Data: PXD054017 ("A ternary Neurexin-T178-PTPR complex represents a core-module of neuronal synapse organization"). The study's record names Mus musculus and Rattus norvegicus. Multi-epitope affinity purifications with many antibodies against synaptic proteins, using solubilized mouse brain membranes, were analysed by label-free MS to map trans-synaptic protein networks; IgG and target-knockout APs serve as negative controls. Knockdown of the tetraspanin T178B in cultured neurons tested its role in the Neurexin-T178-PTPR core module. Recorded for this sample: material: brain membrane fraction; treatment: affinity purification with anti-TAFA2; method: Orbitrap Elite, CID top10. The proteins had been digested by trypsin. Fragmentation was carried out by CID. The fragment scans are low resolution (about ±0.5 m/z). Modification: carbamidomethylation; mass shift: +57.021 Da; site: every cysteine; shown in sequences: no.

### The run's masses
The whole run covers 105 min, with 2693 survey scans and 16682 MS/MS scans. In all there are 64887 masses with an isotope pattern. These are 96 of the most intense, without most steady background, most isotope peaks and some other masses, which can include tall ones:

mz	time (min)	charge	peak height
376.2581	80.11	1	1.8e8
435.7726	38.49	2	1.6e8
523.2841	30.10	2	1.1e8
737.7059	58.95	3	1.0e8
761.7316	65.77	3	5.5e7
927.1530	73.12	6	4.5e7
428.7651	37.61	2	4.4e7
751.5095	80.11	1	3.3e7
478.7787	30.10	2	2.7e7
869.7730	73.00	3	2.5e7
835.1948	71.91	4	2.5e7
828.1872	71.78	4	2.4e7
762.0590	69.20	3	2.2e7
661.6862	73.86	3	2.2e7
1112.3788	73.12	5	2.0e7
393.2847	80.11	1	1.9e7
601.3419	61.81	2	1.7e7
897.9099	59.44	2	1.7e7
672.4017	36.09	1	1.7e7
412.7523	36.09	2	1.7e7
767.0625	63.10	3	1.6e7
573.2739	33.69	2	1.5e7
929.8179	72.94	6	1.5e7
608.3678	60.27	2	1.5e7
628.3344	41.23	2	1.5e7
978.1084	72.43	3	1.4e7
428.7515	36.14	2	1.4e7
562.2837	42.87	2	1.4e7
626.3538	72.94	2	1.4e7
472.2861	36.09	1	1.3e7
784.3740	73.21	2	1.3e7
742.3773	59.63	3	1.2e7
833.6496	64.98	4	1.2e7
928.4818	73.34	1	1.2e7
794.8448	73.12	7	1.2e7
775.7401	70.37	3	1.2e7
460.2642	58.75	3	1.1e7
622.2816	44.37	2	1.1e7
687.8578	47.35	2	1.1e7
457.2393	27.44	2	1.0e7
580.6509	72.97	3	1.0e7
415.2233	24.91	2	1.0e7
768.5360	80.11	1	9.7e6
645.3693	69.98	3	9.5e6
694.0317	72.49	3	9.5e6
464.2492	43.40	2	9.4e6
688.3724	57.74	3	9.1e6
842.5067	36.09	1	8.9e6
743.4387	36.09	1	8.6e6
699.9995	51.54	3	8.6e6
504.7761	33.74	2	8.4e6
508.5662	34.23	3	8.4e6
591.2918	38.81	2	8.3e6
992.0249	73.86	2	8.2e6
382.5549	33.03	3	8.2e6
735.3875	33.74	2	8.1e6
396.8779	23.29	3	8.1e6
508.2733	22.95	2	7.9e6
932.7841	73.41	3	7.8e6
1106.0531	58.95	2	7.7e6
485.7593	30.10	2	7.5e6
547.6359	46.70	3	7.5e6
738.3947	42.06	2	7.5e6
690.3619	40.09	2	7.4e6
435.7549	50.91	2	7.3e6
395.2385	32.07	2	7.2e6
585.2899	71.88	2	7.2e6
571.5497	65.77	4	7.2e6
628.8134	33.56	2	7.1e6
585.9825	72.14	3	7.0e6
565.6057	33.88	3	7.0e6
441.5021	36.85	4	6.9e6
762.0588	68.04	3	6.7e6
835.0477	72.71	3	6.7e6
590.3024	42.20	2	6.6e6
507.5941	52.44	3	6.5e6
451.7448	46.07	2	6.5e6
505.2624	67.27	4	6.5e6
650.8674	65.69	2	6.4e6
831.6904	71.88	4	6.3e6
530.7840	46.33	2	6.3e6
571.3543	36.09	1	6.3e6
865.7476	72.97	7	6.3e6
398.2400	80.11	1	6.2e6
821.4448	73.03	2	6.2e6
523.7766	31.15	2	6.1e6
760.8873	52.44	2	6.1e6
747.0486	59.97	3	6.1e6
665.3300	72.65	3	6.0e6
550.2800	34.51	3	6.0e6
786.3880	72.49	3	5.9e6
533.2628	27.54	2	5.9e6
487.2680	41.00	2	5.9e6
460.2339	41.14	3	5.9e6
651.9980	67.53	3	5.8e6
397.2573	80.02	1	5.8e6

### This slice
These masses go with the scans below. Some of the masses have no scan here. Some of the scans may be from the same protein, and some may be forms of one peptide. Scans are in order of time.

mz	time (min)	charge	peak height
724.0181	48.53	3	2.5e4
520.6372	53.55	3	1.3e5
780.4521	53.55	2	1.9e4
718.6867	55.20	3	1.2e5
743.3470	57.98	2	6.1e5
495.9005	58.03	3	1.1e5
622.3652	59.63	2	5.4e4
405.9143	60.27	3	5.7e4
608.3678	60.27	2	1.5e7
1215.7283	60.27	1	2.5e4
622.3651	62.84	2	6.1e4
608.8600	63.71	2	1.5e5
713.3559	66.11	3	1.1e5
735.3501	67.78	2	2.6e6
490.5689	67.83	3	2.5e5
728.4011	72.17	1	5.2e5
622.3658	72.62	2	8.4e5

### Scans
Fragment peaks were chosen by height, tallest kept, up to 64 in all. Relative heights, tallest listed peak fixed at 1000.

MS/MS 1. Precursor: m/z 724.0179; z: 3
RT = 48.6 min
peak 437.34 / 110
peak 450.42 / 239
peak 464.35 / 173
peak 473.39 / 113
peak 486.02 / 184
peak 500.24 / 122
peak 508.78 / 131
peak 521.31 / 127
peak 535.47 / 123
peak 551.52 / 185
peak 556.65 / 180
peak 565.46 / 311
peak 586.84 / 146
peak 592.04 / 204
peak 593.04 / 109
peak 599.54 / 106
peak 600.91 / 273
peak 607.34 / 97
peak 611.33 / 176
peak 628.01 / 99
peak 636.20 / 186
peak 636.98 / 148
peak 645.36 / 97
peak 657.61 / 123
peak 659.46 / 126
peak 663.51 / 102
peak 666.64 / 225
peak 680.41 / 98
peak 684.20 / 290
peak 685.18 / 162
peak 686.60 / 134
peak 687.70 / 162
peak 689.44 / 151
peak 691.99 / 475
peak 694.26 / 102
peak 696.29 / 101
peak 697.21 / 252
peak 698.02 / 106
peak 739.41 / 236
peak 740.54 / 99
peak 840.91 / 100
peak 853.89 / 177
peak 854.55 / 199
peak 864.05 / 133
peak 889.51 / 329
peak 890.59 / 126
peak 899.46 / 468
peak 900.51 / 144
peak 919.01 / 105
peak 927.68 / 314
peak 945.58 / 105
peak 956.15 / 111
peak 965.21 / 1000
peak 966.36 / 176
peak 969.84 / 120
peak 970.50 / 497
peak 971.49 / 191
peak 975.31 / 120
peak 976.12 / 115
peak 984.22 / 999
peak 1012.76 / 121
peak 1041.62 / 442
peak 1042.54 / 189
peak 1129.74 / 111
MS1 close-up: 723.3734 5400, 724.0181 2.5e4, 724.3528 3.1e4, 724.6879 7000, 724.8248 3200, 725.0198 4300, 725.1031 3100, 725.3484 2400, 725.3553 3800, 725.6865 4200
Peak labels:
965.21 → y17 2+
984.22 → b17 2+
970.50 → y8
899.46 → y7
1041.62 → y9
927.68 → b16 2+
565.46 → b10 2+
600.91 → b11 2+
450.42 → y7 2+
739.41 → y6
971.49 → y8 isotope
1042.54 → y9 isotope
853.89 → b15 2+
611.33 → y5
464.35 → y4
900.51 → y7 isotope
1012.76 → b18 2+
473.39 → b8 2+
945.58 → b8
740.54 → y6 isotope
Matches:
* IQGQNKEM[Oxidation]LAAACQM[Oxidation]FLGK (prob. 0.99)
From: Flotillin-1 (Flot1, O08917)

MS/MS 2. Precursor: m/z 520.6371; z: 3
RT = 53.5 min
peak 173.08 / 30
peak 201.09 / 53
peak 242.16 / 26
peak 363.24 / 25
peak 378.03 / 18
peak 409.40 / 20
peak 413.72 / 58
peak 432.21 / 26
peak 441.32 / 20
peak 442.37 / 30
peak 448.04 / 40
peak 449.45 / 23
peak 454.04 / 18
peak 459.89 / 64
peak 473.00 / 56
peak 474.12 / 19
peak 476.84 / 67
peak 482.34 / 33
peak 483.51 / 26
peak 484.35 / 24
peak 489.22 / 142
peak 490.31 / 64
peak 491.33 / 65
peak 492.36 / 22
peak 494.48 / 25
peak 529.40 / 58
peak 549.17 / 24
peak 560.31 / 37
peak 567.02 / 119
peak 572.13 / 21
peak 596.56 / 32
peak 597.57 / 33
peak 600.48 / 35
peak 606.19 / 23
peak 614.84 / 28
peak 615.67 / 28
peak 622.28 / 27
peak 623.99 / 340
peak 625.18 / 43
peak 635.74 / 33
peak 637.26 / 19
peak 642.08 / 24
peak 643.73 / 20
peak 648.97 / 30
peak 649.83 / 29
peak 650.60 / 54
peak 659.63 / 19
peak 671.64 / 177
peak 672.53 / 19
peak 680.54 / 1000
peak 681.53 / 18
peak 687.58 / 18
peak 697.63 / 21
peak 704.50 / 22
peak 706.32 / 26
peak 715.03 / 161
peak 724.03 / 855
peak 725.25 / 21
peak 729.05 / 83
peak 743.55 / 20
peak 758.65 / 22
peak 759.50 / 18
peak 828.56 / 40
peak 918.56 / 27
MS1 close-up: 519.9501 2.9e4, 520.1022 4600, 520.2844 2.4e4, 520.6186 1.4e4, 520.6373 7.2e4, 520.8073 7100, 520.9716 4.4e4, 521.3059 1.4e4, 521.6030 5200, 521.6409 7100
Peak labels:
680.54 → y12 2+
724.03 → y13 2+
623.99 → y11 2+
671.64 → y12-H2O 2+
715.03 → y13-H2O 2+
567.02 → y10 2+
491.33 → y4
459.89 → y8 2+
529.40 → b5
201.09 → b2
918.56 → y8
363.24 → y3
492.36 → y4 isotope
704.50 → y6
409.40 → y7 2+
743.55 → b7
Matches:
* ISLNTLTLNVKSEK (prob. 0.99)
From: Flotillin-1 (Flot1, O08917)

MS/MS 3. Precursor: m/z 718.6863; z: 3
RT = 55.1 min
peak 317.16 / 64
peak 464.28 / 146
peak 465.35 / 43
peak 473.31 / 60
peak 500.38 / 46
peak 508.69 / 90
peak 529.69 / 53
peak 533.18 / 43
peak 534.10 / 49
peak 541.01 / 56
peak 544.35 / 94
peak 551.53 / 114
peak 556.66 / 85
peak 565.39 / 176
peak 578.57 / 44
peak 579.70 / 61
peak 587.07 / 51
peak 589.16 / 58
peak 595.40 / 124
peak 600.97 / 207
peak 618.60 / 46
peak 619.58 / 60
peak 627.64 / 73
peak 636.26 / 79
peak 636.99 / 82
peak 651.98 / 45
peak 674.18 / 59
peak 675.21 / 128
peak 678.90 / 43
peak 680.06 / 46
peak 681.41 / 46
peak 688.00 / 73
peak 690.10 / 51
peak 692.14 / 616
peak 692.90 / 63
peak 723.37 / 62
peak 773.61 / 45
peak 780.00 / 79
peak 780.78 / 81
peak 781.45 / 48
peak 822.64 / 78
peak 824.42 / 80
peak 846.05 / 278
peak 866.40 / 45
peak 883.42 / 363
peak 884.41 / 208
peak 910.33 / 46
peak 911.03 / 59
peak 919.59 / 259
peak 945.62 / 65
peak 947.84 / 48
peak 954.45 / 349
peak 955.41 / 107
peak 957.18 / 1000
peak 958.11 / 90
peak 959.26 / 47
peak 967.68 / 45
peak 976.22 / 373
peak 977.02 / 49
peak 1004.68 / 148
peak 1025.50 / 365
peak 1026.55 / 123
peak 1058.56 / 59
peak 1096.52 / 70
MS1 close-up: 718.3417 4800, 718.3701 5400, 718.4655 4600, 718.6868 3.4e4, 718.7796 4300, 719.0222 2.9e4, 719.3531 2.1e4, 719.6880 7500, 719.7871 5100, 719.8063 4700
Relative to scan 1, the neutral mass is about 15.99 Da lighter. Recurring here: scan 1's b10 2+, b11 2+ and y4. Moved by the same mass, divided by the ion's charge: that scan's b15 2+ to 846.05, b17 2+ to 976.22, b18 2+ to 1004.68, y5 to 595.40, y6 to 723.37.
Peak labels:
957.18 → y17 2+
976.22 → b17 2+
1025.50 → y9
883.42 → y7
954.45 → y8
846.05 → b15 2+
919.59 → b16 2+ or y16-H2O 2+
884.41 → y7 isotope
600.97 → b11 2+
565.39 → b10 2+
1004.68 → b18 2+
464.28 → y4
595.40 → y5
1026.55 → y9 isotope
955.41 → y8 isotope
780.78 → b14 2+
1096.52 → y10
317.16 → y3
723.37 → y6
1058.56 → b9
781.45 → b7-NH3
866.40 → y7-NH3
465.35 → y4 isotope
678.90 → y12 2+
Matches:
* IQGQNKEM[Oxidation]LAAACQMFLGK (prob. 0.99)
From: Flotillin-1 (Flot1, O08917)

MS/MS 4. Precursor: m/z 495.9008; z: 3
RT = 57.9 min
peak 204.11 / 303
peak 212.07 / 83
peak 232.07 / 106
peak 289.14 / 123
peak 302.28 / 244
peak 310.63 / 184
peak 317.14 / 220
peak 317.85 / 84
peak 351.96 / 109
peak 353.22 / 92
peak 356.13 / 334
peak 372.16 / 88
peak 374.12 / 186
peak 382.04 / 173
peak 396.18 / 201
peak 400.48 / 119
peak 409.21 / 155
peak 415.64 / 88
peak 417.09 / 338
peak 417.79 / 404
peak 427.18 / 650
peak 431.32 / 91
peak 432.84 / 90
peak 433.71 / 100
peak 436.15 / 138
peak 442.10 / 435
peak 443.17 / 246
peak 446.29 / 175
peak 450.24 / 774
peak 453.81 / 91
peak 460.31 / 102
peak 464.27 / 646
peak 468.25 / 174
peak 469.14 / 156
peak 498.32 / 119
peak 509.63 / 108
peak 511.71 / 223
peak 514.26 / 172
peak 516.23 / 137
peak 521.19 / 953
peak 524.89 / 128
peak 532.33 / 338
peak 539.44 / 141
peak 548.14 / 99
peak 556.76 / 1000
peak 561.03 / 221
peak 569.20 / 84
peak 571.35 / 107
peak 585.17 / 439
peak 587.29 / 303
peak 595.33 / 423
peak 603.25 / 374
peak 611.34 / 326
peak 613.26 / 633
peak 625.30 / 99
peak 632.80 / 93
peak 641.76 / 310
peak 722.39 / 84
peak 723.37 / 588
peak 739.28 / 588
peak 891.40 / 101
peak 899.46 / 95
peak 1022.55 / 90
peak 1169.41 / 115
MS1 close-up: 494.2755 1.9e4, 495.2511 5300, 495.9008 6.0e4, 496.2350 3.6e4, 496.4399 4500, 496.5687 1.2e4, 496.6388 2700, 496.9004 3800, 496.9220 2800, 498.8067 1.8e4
Against scan 3, this peptide measures about 668.36 Da lighter. The peaks in common include that scan's y3 and y4. Shifted by that mass, divided by the ion's charge: that scan's b15 2+ to 511.71 (b9 2+ here), b17 2+ to 641.76 (b11 2+ here).
Peak labels:
556.76 → y10 2+
521.19 → y9 2+
450.24 → y7 2+
427.18 → b4-H2O
464.27 → y4
613.26 → y11 2+
739.28 → y6
585.17 → b10 2+
356.13 → b3-H2O
611.34 → y5
641.76 → b11 2+
587.29 → b6
204.11 → y2
511.71 → b9 2+
317.14 → y3
374.12 → b3
446.29 → y4-H2O
516.23 → b5
498.32 → b5-H2O
1169.41 → b10
899.46 → y7
632.80 → b11-H2O 2+
Matches:
* EMLAAACQM[Oxidation]FLGK (prob. 0.99)
From: Flotillin-1 (Flot1, O08917)

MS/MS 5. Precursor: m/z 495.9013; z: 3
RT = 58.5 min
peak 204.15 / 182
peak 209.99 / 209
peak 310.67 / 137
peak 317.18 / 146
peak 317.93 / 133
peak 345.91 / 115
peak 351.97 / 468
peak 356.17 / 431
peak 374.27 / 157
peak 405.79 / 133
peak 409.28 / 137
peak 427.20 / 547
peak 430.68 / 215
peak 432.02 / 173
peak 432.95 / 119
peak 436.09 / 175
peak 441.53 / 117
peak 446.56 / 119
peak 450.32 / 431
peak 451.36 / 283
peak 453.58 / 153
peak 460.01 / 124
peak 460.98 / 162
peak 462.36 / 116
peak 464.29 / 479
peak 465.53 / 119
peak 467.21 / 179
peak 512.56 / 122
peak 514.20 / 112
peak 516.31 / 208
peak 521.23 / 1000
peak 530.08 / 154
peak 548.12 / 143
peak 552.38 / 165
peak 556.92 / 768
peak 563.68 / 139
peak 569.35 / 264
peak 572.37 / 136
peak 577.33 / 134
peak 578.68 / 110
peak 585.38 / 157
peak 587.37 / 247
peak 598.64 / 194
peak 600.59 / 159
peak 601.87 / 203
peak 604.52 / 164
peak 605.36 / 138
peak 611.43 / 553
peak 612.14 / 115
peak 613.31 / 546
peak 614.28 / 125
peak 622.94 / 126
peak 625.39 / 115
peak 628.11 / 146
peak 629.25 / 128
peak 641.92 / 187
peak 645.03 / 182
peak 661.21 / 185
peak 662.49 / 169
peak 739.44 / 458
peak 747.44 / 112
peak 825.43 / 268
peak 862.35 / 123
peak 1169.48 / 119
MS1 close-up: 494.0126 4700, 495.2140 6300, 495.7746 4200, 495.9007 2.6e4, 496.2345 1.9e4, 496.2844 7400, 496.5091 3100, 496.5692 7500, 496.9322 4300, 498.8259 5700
Same precursor as scan 4. Shared peaks include scan 4's y3, y4, y5, y6, y7 2+, y9 2+, y10 2+ and y11 2+.
Peak labels:
521.23 → y9 2+
556.92 → y10 2+
611.43 → y5
427.20 → b4-H2O
613.31 → y11 2+
464.29 → y4
739.44 → y6
356.17 → b3-H2O
450.32 → y7 2+
569.35 → b6-H2O
587.37 → b6
516.31 → b5
641.92 → b11 2+
204.15 → y2
374.27 → b3
585.38 → b10 2+
317.18 → y3
1169.48 → b10
747.44 → b7
Matches:
* EMLAAACQM[Oxidation]FLGK (prob. 0.99)
From: Flotillin-1 (Flot1, O08917)

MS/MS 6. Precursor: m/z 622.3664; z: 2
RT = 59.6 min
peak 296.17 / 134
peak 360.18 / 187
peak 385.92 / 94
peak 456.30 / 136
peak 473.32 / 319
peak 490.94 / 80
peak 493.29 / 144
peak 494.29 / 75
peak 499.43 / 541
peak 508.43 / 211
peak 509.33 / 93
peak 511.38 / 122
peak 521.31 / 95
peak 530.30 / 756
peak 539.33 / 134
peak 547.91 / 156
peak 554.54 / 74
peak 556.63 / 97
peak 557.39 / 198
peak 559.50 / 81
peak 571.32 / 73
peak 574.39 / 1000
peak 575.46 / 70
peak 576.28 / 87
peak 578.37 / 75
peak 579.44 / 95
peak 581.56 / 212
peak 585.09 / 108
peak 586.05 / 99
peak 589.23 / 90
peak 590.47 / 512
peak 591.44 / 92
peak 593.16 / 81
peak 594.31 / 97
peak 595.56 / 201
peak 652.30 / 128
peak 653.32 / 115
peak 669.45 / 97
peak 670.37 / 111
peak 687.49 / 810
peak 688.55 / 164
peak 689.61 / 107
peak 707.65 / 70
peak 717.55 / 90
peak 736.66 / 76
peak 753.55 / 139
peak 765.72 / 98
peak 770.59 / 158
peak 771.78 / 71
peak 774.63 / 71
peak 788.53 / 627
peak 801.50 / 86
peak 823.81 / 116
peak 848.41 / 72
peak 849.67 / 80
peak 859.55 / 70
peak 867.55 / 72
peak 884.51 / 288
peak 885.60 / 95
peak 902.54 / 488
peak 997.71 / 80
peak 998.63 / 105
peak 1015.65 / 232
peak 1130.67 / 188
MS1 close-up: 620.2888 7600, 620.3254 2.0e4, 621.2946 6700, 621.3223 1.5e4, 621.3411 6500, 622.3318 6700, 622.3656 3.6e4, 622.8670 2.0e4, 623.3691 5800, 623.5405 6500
Peak labels:
574.39 → y5
687.49 → y6
788.53 → y7
499.43 → y9-H2O 2+
902.54 → y8
473.32 → y4
884.51 → b8
1015.65 → y9
508.43 → y9 2+
557.39 → b5 or y5-NH3
360.18 → y3
688.55 → y6 isotope
753.55 → b7-H2O
456.30 → b4
539.33 → b5-H2O
652.30 → b6-H2O
670.37 → b6
998.63 → b9
669.45 → y6-H2O
885.60 → b8 isotope
867.55 → b8-NH3
575.46 → y5 isotope
Matches:
* [Formyl]-ISLNTLTLNVK (prob. 0.65)
* IS[Formyl]LNTLTLNVK (prob. 0.20)
Too few site-determining ions to place the modification firmly.
From: Flotillin-1 (Flot1, O08917)

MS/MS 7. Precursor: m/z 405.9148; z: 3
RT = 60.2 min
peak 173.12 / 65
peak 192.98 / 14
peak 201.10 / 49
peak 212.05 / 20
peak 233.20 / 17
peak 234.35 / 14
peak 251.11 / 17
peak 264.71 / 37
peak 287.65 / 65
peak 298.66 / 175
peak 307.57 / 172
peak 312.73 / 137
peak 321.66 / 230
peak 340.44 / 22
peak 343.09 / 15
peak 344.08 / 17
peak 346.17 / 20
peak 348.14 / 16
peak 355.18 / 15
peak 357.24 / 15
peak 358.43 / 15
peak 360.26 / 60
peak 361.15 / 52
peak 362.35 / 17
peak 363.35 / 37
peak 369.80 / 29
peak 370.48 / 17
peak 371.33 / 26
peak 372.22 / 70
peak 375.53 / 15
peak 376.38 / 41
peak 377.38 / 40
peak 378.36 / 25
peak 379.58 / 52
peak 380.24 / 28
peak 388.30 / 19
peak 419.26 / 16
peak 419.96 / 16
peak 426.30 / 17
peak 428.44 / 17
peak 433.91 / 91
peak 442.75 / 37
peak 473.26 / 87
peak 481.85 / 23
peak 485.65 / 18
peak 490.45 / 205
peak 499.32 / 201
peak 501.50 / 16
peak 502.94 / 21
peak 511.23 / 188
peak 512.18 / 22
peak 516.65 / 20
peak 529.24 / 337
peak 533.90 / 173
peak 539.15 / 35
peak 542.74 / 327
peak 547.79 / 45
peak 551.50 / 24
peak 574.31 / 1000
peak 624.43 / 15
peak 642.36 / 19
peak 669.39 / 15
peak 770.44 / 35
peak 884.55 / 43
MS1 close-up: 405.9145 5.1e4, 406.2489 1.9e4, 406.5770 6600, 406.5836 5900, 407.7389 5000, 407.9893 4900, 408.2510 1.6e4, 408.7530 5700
Compared with scan 2, the neutral mass is about 344.17 Da lighter. Shared peaks include that scan's b2 and b5. Shifted by that mass, divided by the ion's charge: that scan's y6 to 360.26 (y3 here), y8 to 574.31 (y5 here), y8 2+ to 287.65 (y5 2+ here).
Peak labels:
574.31 → y5
529.24 → b5
542.74 → y10-H2O 2+
321.66 → b6 2+
499.32 → y9-H2O 2+
511.23 → b5-H2O
312.73 → b6-H2O 2+
473.26 → y4
372.22 → b7 2+
173.12 → a2
287.65 → y5 2+
360.26 → y3
201.10 → b2
442.75 → y8-H2O 2+
770.44 → y7-H2O
512.18 → b5-H2O isotope
642.36 → b6
Matches:
* ISLNTLTLNVK (prob. 0.99)
From: Flotillin-1 (Flot1, O08917)

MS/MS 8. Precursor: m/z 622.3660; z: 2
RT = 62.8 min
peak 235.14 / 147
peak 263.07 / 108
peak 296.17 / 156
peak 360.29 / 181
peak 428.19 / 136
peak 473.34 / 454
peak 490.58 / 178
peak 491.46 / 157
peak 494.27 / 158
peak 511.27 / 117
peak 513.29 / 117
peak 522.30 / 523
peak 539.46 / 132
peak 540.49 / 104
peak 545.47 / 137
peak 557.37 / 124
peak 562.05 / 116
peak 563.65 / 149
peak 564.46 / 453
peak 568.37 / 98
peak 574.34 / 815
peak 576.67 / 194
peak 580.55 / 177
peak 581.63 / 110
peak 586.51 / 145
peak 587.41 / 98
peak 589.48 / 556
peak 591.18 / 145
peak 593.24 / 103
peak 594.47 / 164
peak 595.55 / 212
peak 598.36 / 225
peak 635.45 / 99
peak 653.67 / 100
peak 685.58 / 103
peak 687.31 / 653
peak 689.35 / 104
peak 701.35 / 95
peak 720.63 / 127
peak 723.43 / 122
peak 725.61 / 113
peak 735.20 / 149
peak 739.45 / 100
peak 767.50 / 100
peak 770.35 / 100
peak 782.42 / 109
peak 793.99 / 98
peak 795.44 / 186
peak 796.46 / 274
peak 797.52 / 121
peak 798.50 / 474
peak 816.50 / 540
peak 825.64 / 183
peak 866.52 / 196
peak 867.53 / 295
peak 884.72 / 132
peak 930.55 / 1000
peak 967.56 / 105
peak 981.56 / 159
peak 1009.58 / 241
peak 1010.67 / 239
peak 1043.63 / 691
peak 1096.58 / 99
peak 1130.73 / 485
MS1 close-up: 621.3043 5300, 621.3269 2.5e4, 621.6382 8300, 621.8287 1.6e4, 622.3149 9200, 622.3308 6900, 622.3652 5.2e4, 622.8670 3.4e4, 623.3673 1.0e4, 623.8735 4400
Against scan 7, the neutral mass is about 27.99 Da heavier. The peaks in common include that scan's y3, y4 and y5.
Peak labels:
930.55 → y8
574.34 → y5
1043.63 → y9
687.31 → y6
816.50 → y7
522.30 → y9 2+
1130.73 → y10
473.34 → y4
867.53 → b8-NH3
866.52 → b8-H2O
360.29 → y3
981.56 → b9-NH3
296.17 → b3-H2O
428.19 → b4
557.37 → b5 or y5-NH3
Matches:
* ISLNT[Formyl]LTLNVK (prob. 0.90)
From: Flotillin-1 (Flot1, O08917)

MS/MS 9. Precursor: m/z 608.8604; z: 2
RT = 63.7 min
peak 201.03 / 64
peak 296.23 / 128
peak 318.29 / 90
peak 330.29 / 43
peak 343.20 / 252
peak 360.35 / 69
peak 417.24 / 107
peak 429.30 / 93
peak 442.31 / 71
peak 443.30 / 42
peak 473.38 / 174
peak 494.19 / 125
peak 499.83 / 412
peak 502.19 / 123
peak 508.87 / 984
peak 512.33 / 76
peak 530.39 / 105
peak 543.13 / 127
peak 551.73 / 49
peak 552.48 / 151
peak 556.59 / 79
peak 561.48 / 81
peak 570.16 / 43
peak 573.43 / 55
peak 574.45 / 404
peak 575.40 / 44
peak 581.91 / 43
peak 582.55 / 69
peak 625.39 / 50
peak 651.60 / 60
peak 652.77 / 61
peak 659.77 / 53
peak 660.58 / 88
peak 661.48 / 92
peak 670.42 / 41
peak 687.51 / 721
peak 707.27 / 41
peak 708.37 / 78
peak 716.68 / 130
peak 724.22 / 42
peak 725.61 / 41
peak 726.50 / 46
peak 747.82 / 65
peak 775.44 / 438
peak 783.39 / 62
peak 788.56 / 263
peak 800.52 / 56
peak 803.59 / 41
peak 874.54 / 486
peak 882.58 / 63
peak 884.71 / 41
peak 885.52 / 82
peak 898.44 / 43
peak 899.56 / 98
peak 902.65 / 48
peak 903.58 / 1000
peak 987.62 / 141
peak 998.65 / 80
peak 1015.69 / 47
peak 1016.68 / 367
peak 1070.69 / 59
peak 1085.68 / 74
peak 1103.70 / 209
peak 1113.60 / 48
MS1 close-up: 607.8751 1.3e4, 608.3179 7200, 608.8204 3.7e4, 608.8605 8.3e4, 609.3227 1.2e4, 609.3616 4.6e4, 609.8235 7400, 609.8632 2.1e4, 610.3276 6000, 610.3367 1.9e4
Relative to scan 7, this peptide measures about 0.98 Da heavier. Recurring here: scan 7's y3, y4 and y5.
Peak labels:
903.58 → y8
508.87 → y9 2+
687.51 → y6
499.83 → y9-H2O 2+
574.45 → y5
1016.68 → y9
788.56 → y7
343.20 → y3-NH3
1103.70 → y10
473.38 → y4
552.48 → y10 2+
296.23 → b3-H2O
530.39 → b5
429.30 → b4
885.52 → y8-H2O
998.65 → y9-H2O
512.33 → b5-H2O
1085.68 → y10-H2O
360.35 → y3
1070.69 → b10
625.39 → b6-H2O
726.50 → b7-H2O
575.40 → y5 isotope
670.42 → y6-NH3
Matches:
* ISLN[Deamidated]TLTLNVK (prob. 0.99)
From: Flotillin-1 (Flot1, O08917)

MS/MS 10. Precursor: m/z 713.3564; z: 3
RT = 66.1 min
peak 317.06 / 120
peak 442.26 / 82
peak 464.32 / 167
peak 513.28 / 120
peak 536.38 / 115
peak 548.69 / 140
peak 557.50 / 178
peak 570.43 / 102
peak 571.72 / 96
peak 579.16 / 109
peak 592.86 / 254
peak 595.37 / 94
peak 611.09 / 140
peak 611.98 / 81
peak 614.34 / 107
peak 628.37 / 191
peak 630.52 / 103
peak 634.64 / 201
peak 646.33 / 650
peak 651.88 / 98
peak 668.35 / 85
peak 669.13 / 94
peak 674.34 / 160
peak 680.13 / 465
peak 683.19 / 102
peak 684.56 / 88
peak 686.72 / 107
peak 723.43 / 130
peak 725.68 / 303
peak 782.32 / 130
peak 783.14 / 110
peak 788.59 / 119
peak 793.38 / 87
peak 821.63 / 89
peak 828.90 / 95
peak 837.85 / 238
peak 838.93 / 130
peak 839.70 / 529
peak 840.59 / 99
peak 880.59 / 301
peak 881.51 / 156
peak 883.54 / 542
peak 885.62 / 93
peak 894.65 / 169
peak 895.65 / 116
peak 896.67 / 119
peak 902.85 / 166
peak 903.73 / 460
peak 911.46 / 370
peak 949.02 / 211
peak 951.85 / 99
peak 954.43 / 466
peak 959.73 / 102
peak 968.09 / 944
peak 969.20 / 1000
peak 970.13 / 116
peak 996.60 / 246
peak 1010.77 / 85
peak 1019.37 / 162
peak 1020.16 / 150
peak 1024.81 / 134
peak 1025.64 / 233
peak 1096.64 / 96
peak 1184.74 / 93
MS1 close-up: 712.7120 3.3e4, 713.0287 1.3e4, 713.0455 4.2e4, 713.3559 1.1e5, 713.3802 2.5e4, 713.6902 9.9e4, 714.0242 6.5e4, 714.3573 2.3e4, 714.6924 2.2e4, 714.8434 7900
Relative to scan 3, the neutral mass is about 15.99 Da lighter. Recurring here: scan 3's y4, y5, y6, y7, y8, y9 and y10. Shifted by that mass, divided by the ion's charge: scan 3's b10 2+ to 557.50, b11 2+ to 592.86, b15 2+ to 837.85, b17 2+ to 968.09, b18 2+ to 996.60.
Peak labels:
968.09 → b17 2+
883.54 → y7
954.43 → y8
911.46 → b16 2+ or b8-H2O
592.86 → b11 2+
996.60 → b18 2+
837.85 → b15 2+
1025.64 → y9
949.02 → y17 2+
628.37 → b12 2+
557.50 → b10 2+
464.32 → y4
723.43 → y6
1096.64 → y10
595.37 → y5
1184.74 → b11
Matches:
* IQGQNKEMLAAACQMFLGK (prob. 0.99)
From: Flotillin-1 (Flot1, O08917)

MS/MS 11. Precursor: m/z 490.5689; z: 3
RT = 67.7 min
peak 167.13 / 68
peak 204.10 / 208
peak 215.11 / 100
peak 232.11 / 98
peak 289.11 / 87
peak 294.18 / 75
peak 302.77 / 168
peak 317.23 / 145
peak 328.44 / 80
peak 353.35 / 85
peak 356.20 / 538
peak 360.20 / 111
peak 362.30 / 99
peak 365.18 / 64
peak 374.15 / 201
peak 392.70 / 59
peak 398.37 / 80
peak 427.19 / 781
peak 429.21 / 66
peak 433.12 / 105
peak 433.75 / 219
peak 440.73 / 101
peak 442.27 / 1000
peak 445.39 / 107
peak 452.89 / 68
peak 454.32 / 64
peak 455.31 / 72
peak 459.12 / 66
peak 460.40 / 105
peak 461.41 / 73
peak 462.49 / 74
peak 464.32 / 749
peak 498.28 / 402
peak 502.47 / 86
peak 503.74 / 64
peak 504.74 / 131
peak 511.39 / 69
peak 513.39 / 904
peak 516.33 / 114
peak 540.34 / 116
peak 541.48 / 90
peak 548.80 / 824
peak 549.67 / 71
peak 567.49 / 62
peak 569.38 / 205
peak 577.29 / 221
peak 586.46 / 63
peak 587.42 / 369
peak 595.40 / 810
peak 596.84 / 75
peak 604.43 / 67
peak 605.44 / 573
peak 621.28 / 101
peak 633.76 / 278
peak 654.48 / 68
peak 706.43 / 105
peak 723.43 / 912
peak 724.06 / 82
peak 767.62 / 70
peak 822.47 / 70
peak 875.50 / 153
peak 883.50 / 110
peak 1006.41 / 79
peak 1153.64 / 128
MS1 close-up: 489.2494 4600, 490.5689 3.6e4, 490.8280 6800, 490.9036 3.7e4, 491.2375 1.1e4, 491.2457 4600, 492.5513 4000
Against scan 4, this peptide measures about 16.00 Da lighter. Recurring here: that scan's b5, b6, y2, y3 and y4. Moved by the same mass, divided by the ion's charge: scan 4's b9 2+ to 503.74, b10 to 1153.64, b11 2+ to 633.76, y5 to 595.40, y6 to 723.43.
Peak labels:
442.27 → y7 2+
723.43 → y6
513.39 → y9 2+
548.80 → y10 2+
595.40 → y5
427.19 → b4-H2O
464.32 → y4
605.44 → y11 2+
356.20 → b3-H2O
498.28 → b5-H2O
587.42 → b6
633.76 → b11 2+
577.29 → b10 2+ or y5-H2O
204.10 → y2
374.15 → b3 or b7 2+
875.50 → b8
317.23 → y3
1153.64 → b10
516.33 → b5
883.50 → y7
445.39 → b4
706.43 → y6-NH3
362.30 → y6 2+
1006.41 → b9
294.18 → b6 2+
429.21 → b8-H2O 2+
503.74 → b9 2+
365.18 → b7-H2O 2+
Matches:
* EMLAAACQMFLGK (prob. 0.99)
From: Flotillin-1 (Flot1, O08917)

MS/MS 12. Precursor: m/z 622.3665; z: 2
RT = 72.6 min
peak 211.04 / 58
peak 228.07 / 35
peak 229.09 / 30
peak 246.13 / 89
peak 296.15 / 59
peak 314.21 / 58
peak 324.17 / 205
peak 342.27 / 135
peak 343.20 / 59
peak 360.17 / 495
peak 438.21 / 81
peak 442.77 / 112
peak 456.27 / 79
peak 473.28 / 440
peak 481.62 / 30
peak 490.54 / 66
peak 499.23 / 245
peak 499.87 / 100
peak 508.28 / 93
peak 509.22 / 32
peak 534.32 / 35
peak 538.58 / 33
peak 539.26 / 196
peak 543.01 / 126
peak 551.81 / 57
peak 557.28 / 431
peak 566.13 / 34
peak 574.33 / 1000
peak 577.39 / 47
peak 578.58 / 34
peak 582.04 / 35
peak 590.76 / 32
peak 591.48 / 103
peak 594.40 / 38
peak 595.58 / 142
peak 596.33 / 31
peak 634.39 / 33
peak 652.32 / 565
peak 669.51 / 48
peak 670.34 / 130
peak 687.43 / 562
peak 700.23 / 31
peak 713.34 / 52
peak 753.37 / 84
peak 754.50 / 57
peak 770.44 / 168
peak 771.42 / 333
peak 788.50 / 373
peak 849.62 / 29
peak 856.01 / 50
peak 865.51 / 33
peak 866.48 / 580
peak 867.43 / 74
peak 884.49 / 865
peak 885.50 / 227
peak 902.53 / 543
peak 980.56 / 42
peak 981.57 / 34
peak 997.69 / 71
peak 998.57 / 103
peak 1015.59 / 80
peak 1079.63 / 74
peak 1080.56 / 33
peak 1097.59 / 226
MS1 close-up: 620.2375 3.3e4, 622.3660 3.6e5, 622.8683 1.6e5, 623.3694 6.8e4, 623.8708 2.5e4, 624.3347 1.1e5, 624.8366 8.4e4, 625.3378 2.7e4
Same precursor as scan 8, but 10 min later. A modification may sit on another residue here, which would move the fragments between the two sites. Shared peaks include that scan's y3, y4, y5 and y6.
Peak labels:
574.33 → y5
884.49 → b8
866.48 → b8-H2O
652.32 → b6-H2O
687.43 → y6
902.53 → y8
360.17 → y3
473.28 → y4
557.28 → b5
788.50 → y7
771.42 → b7
1097.59 → b10
324.17 → b3-H2O
539.26 → b5-H2O
770.44 → y7-H2O
342.27 → b3
670.34 → b6
543.01 → y10-H2O 2+
442.77 → y8-H2O 2+
998.57 → b9
508.28 → y9 2+
246.13 → y2
753.37 → b7-H2O
438.21 → b4-H2O
1015.59 → y9
1079.63 → b10-H2O
997.69 → y9-H2O
211.04 → b2-H2O
314.21 → a3
551.81 → y10 2+
669.51 → y6-H2O
980.56 → b9-H2O
228.07 → y2-H2O
Matches:
* [Formyl]-ISLNTLTLNVK (prob. 0.85)
From: Flotillin-1 (Flot1, O08917)

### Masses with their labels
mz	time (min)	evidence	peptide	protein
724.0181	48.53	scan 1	IQGQNKEM[Oxidation]LAAACQM[Oxidation]FLGK	Flot1
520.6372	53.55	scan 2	ISLNTLTLNVKSEK	Flot1
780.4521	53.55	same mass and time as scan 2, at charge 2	ISLNTLTLNVKSEK	Flot1
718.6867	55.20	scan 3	IQGQNKEM[Oxidation]LAAACQMFLGK	Flot1
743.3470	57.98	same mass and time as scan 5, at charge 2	EMLAAACQM[Oxidation]FLGK	Flot1
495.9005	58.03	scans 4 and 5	EMLAAACQM[Oxidation]FLGK	Flot1
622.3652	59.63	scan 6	[Formyl]-ISLNTLTLNVK (site uncertain)	Flot1
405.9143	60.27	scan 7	ISLNTLTLNVK	Flot1
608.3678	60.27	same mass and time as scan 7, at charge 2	ISLNTLTLNVK	Flot1
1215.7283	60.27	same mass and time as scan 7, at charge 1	ISLNTLTLNVK	Flot1
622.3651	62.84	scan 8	ISLNT[Formyl]LTLNVK	Flot1
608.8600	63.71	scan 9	ISLN[Deamidated]TLTLNVK	Flot1
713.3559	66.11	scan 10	IQGQNKEMLAAACQMFLGK	Flot1
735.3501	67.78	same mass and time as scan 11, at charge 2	EMLAAACQMFLGK	Flot1
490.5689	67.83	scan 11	EMLAAACQMFLGK	Flot1
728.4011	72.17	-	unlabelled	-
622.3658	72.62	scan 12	[Formyl]-ISLNTLTLNVK	Flot1

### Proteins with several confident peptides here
- Scans 1, 2, 3, 4, 5, 6, 7, 8, 9, 10, 11 and 12: 4 peptides of Flotillin-1 (Flot1, O08917). These scans cover residues 41-54 and 73-91 of its 428 residues.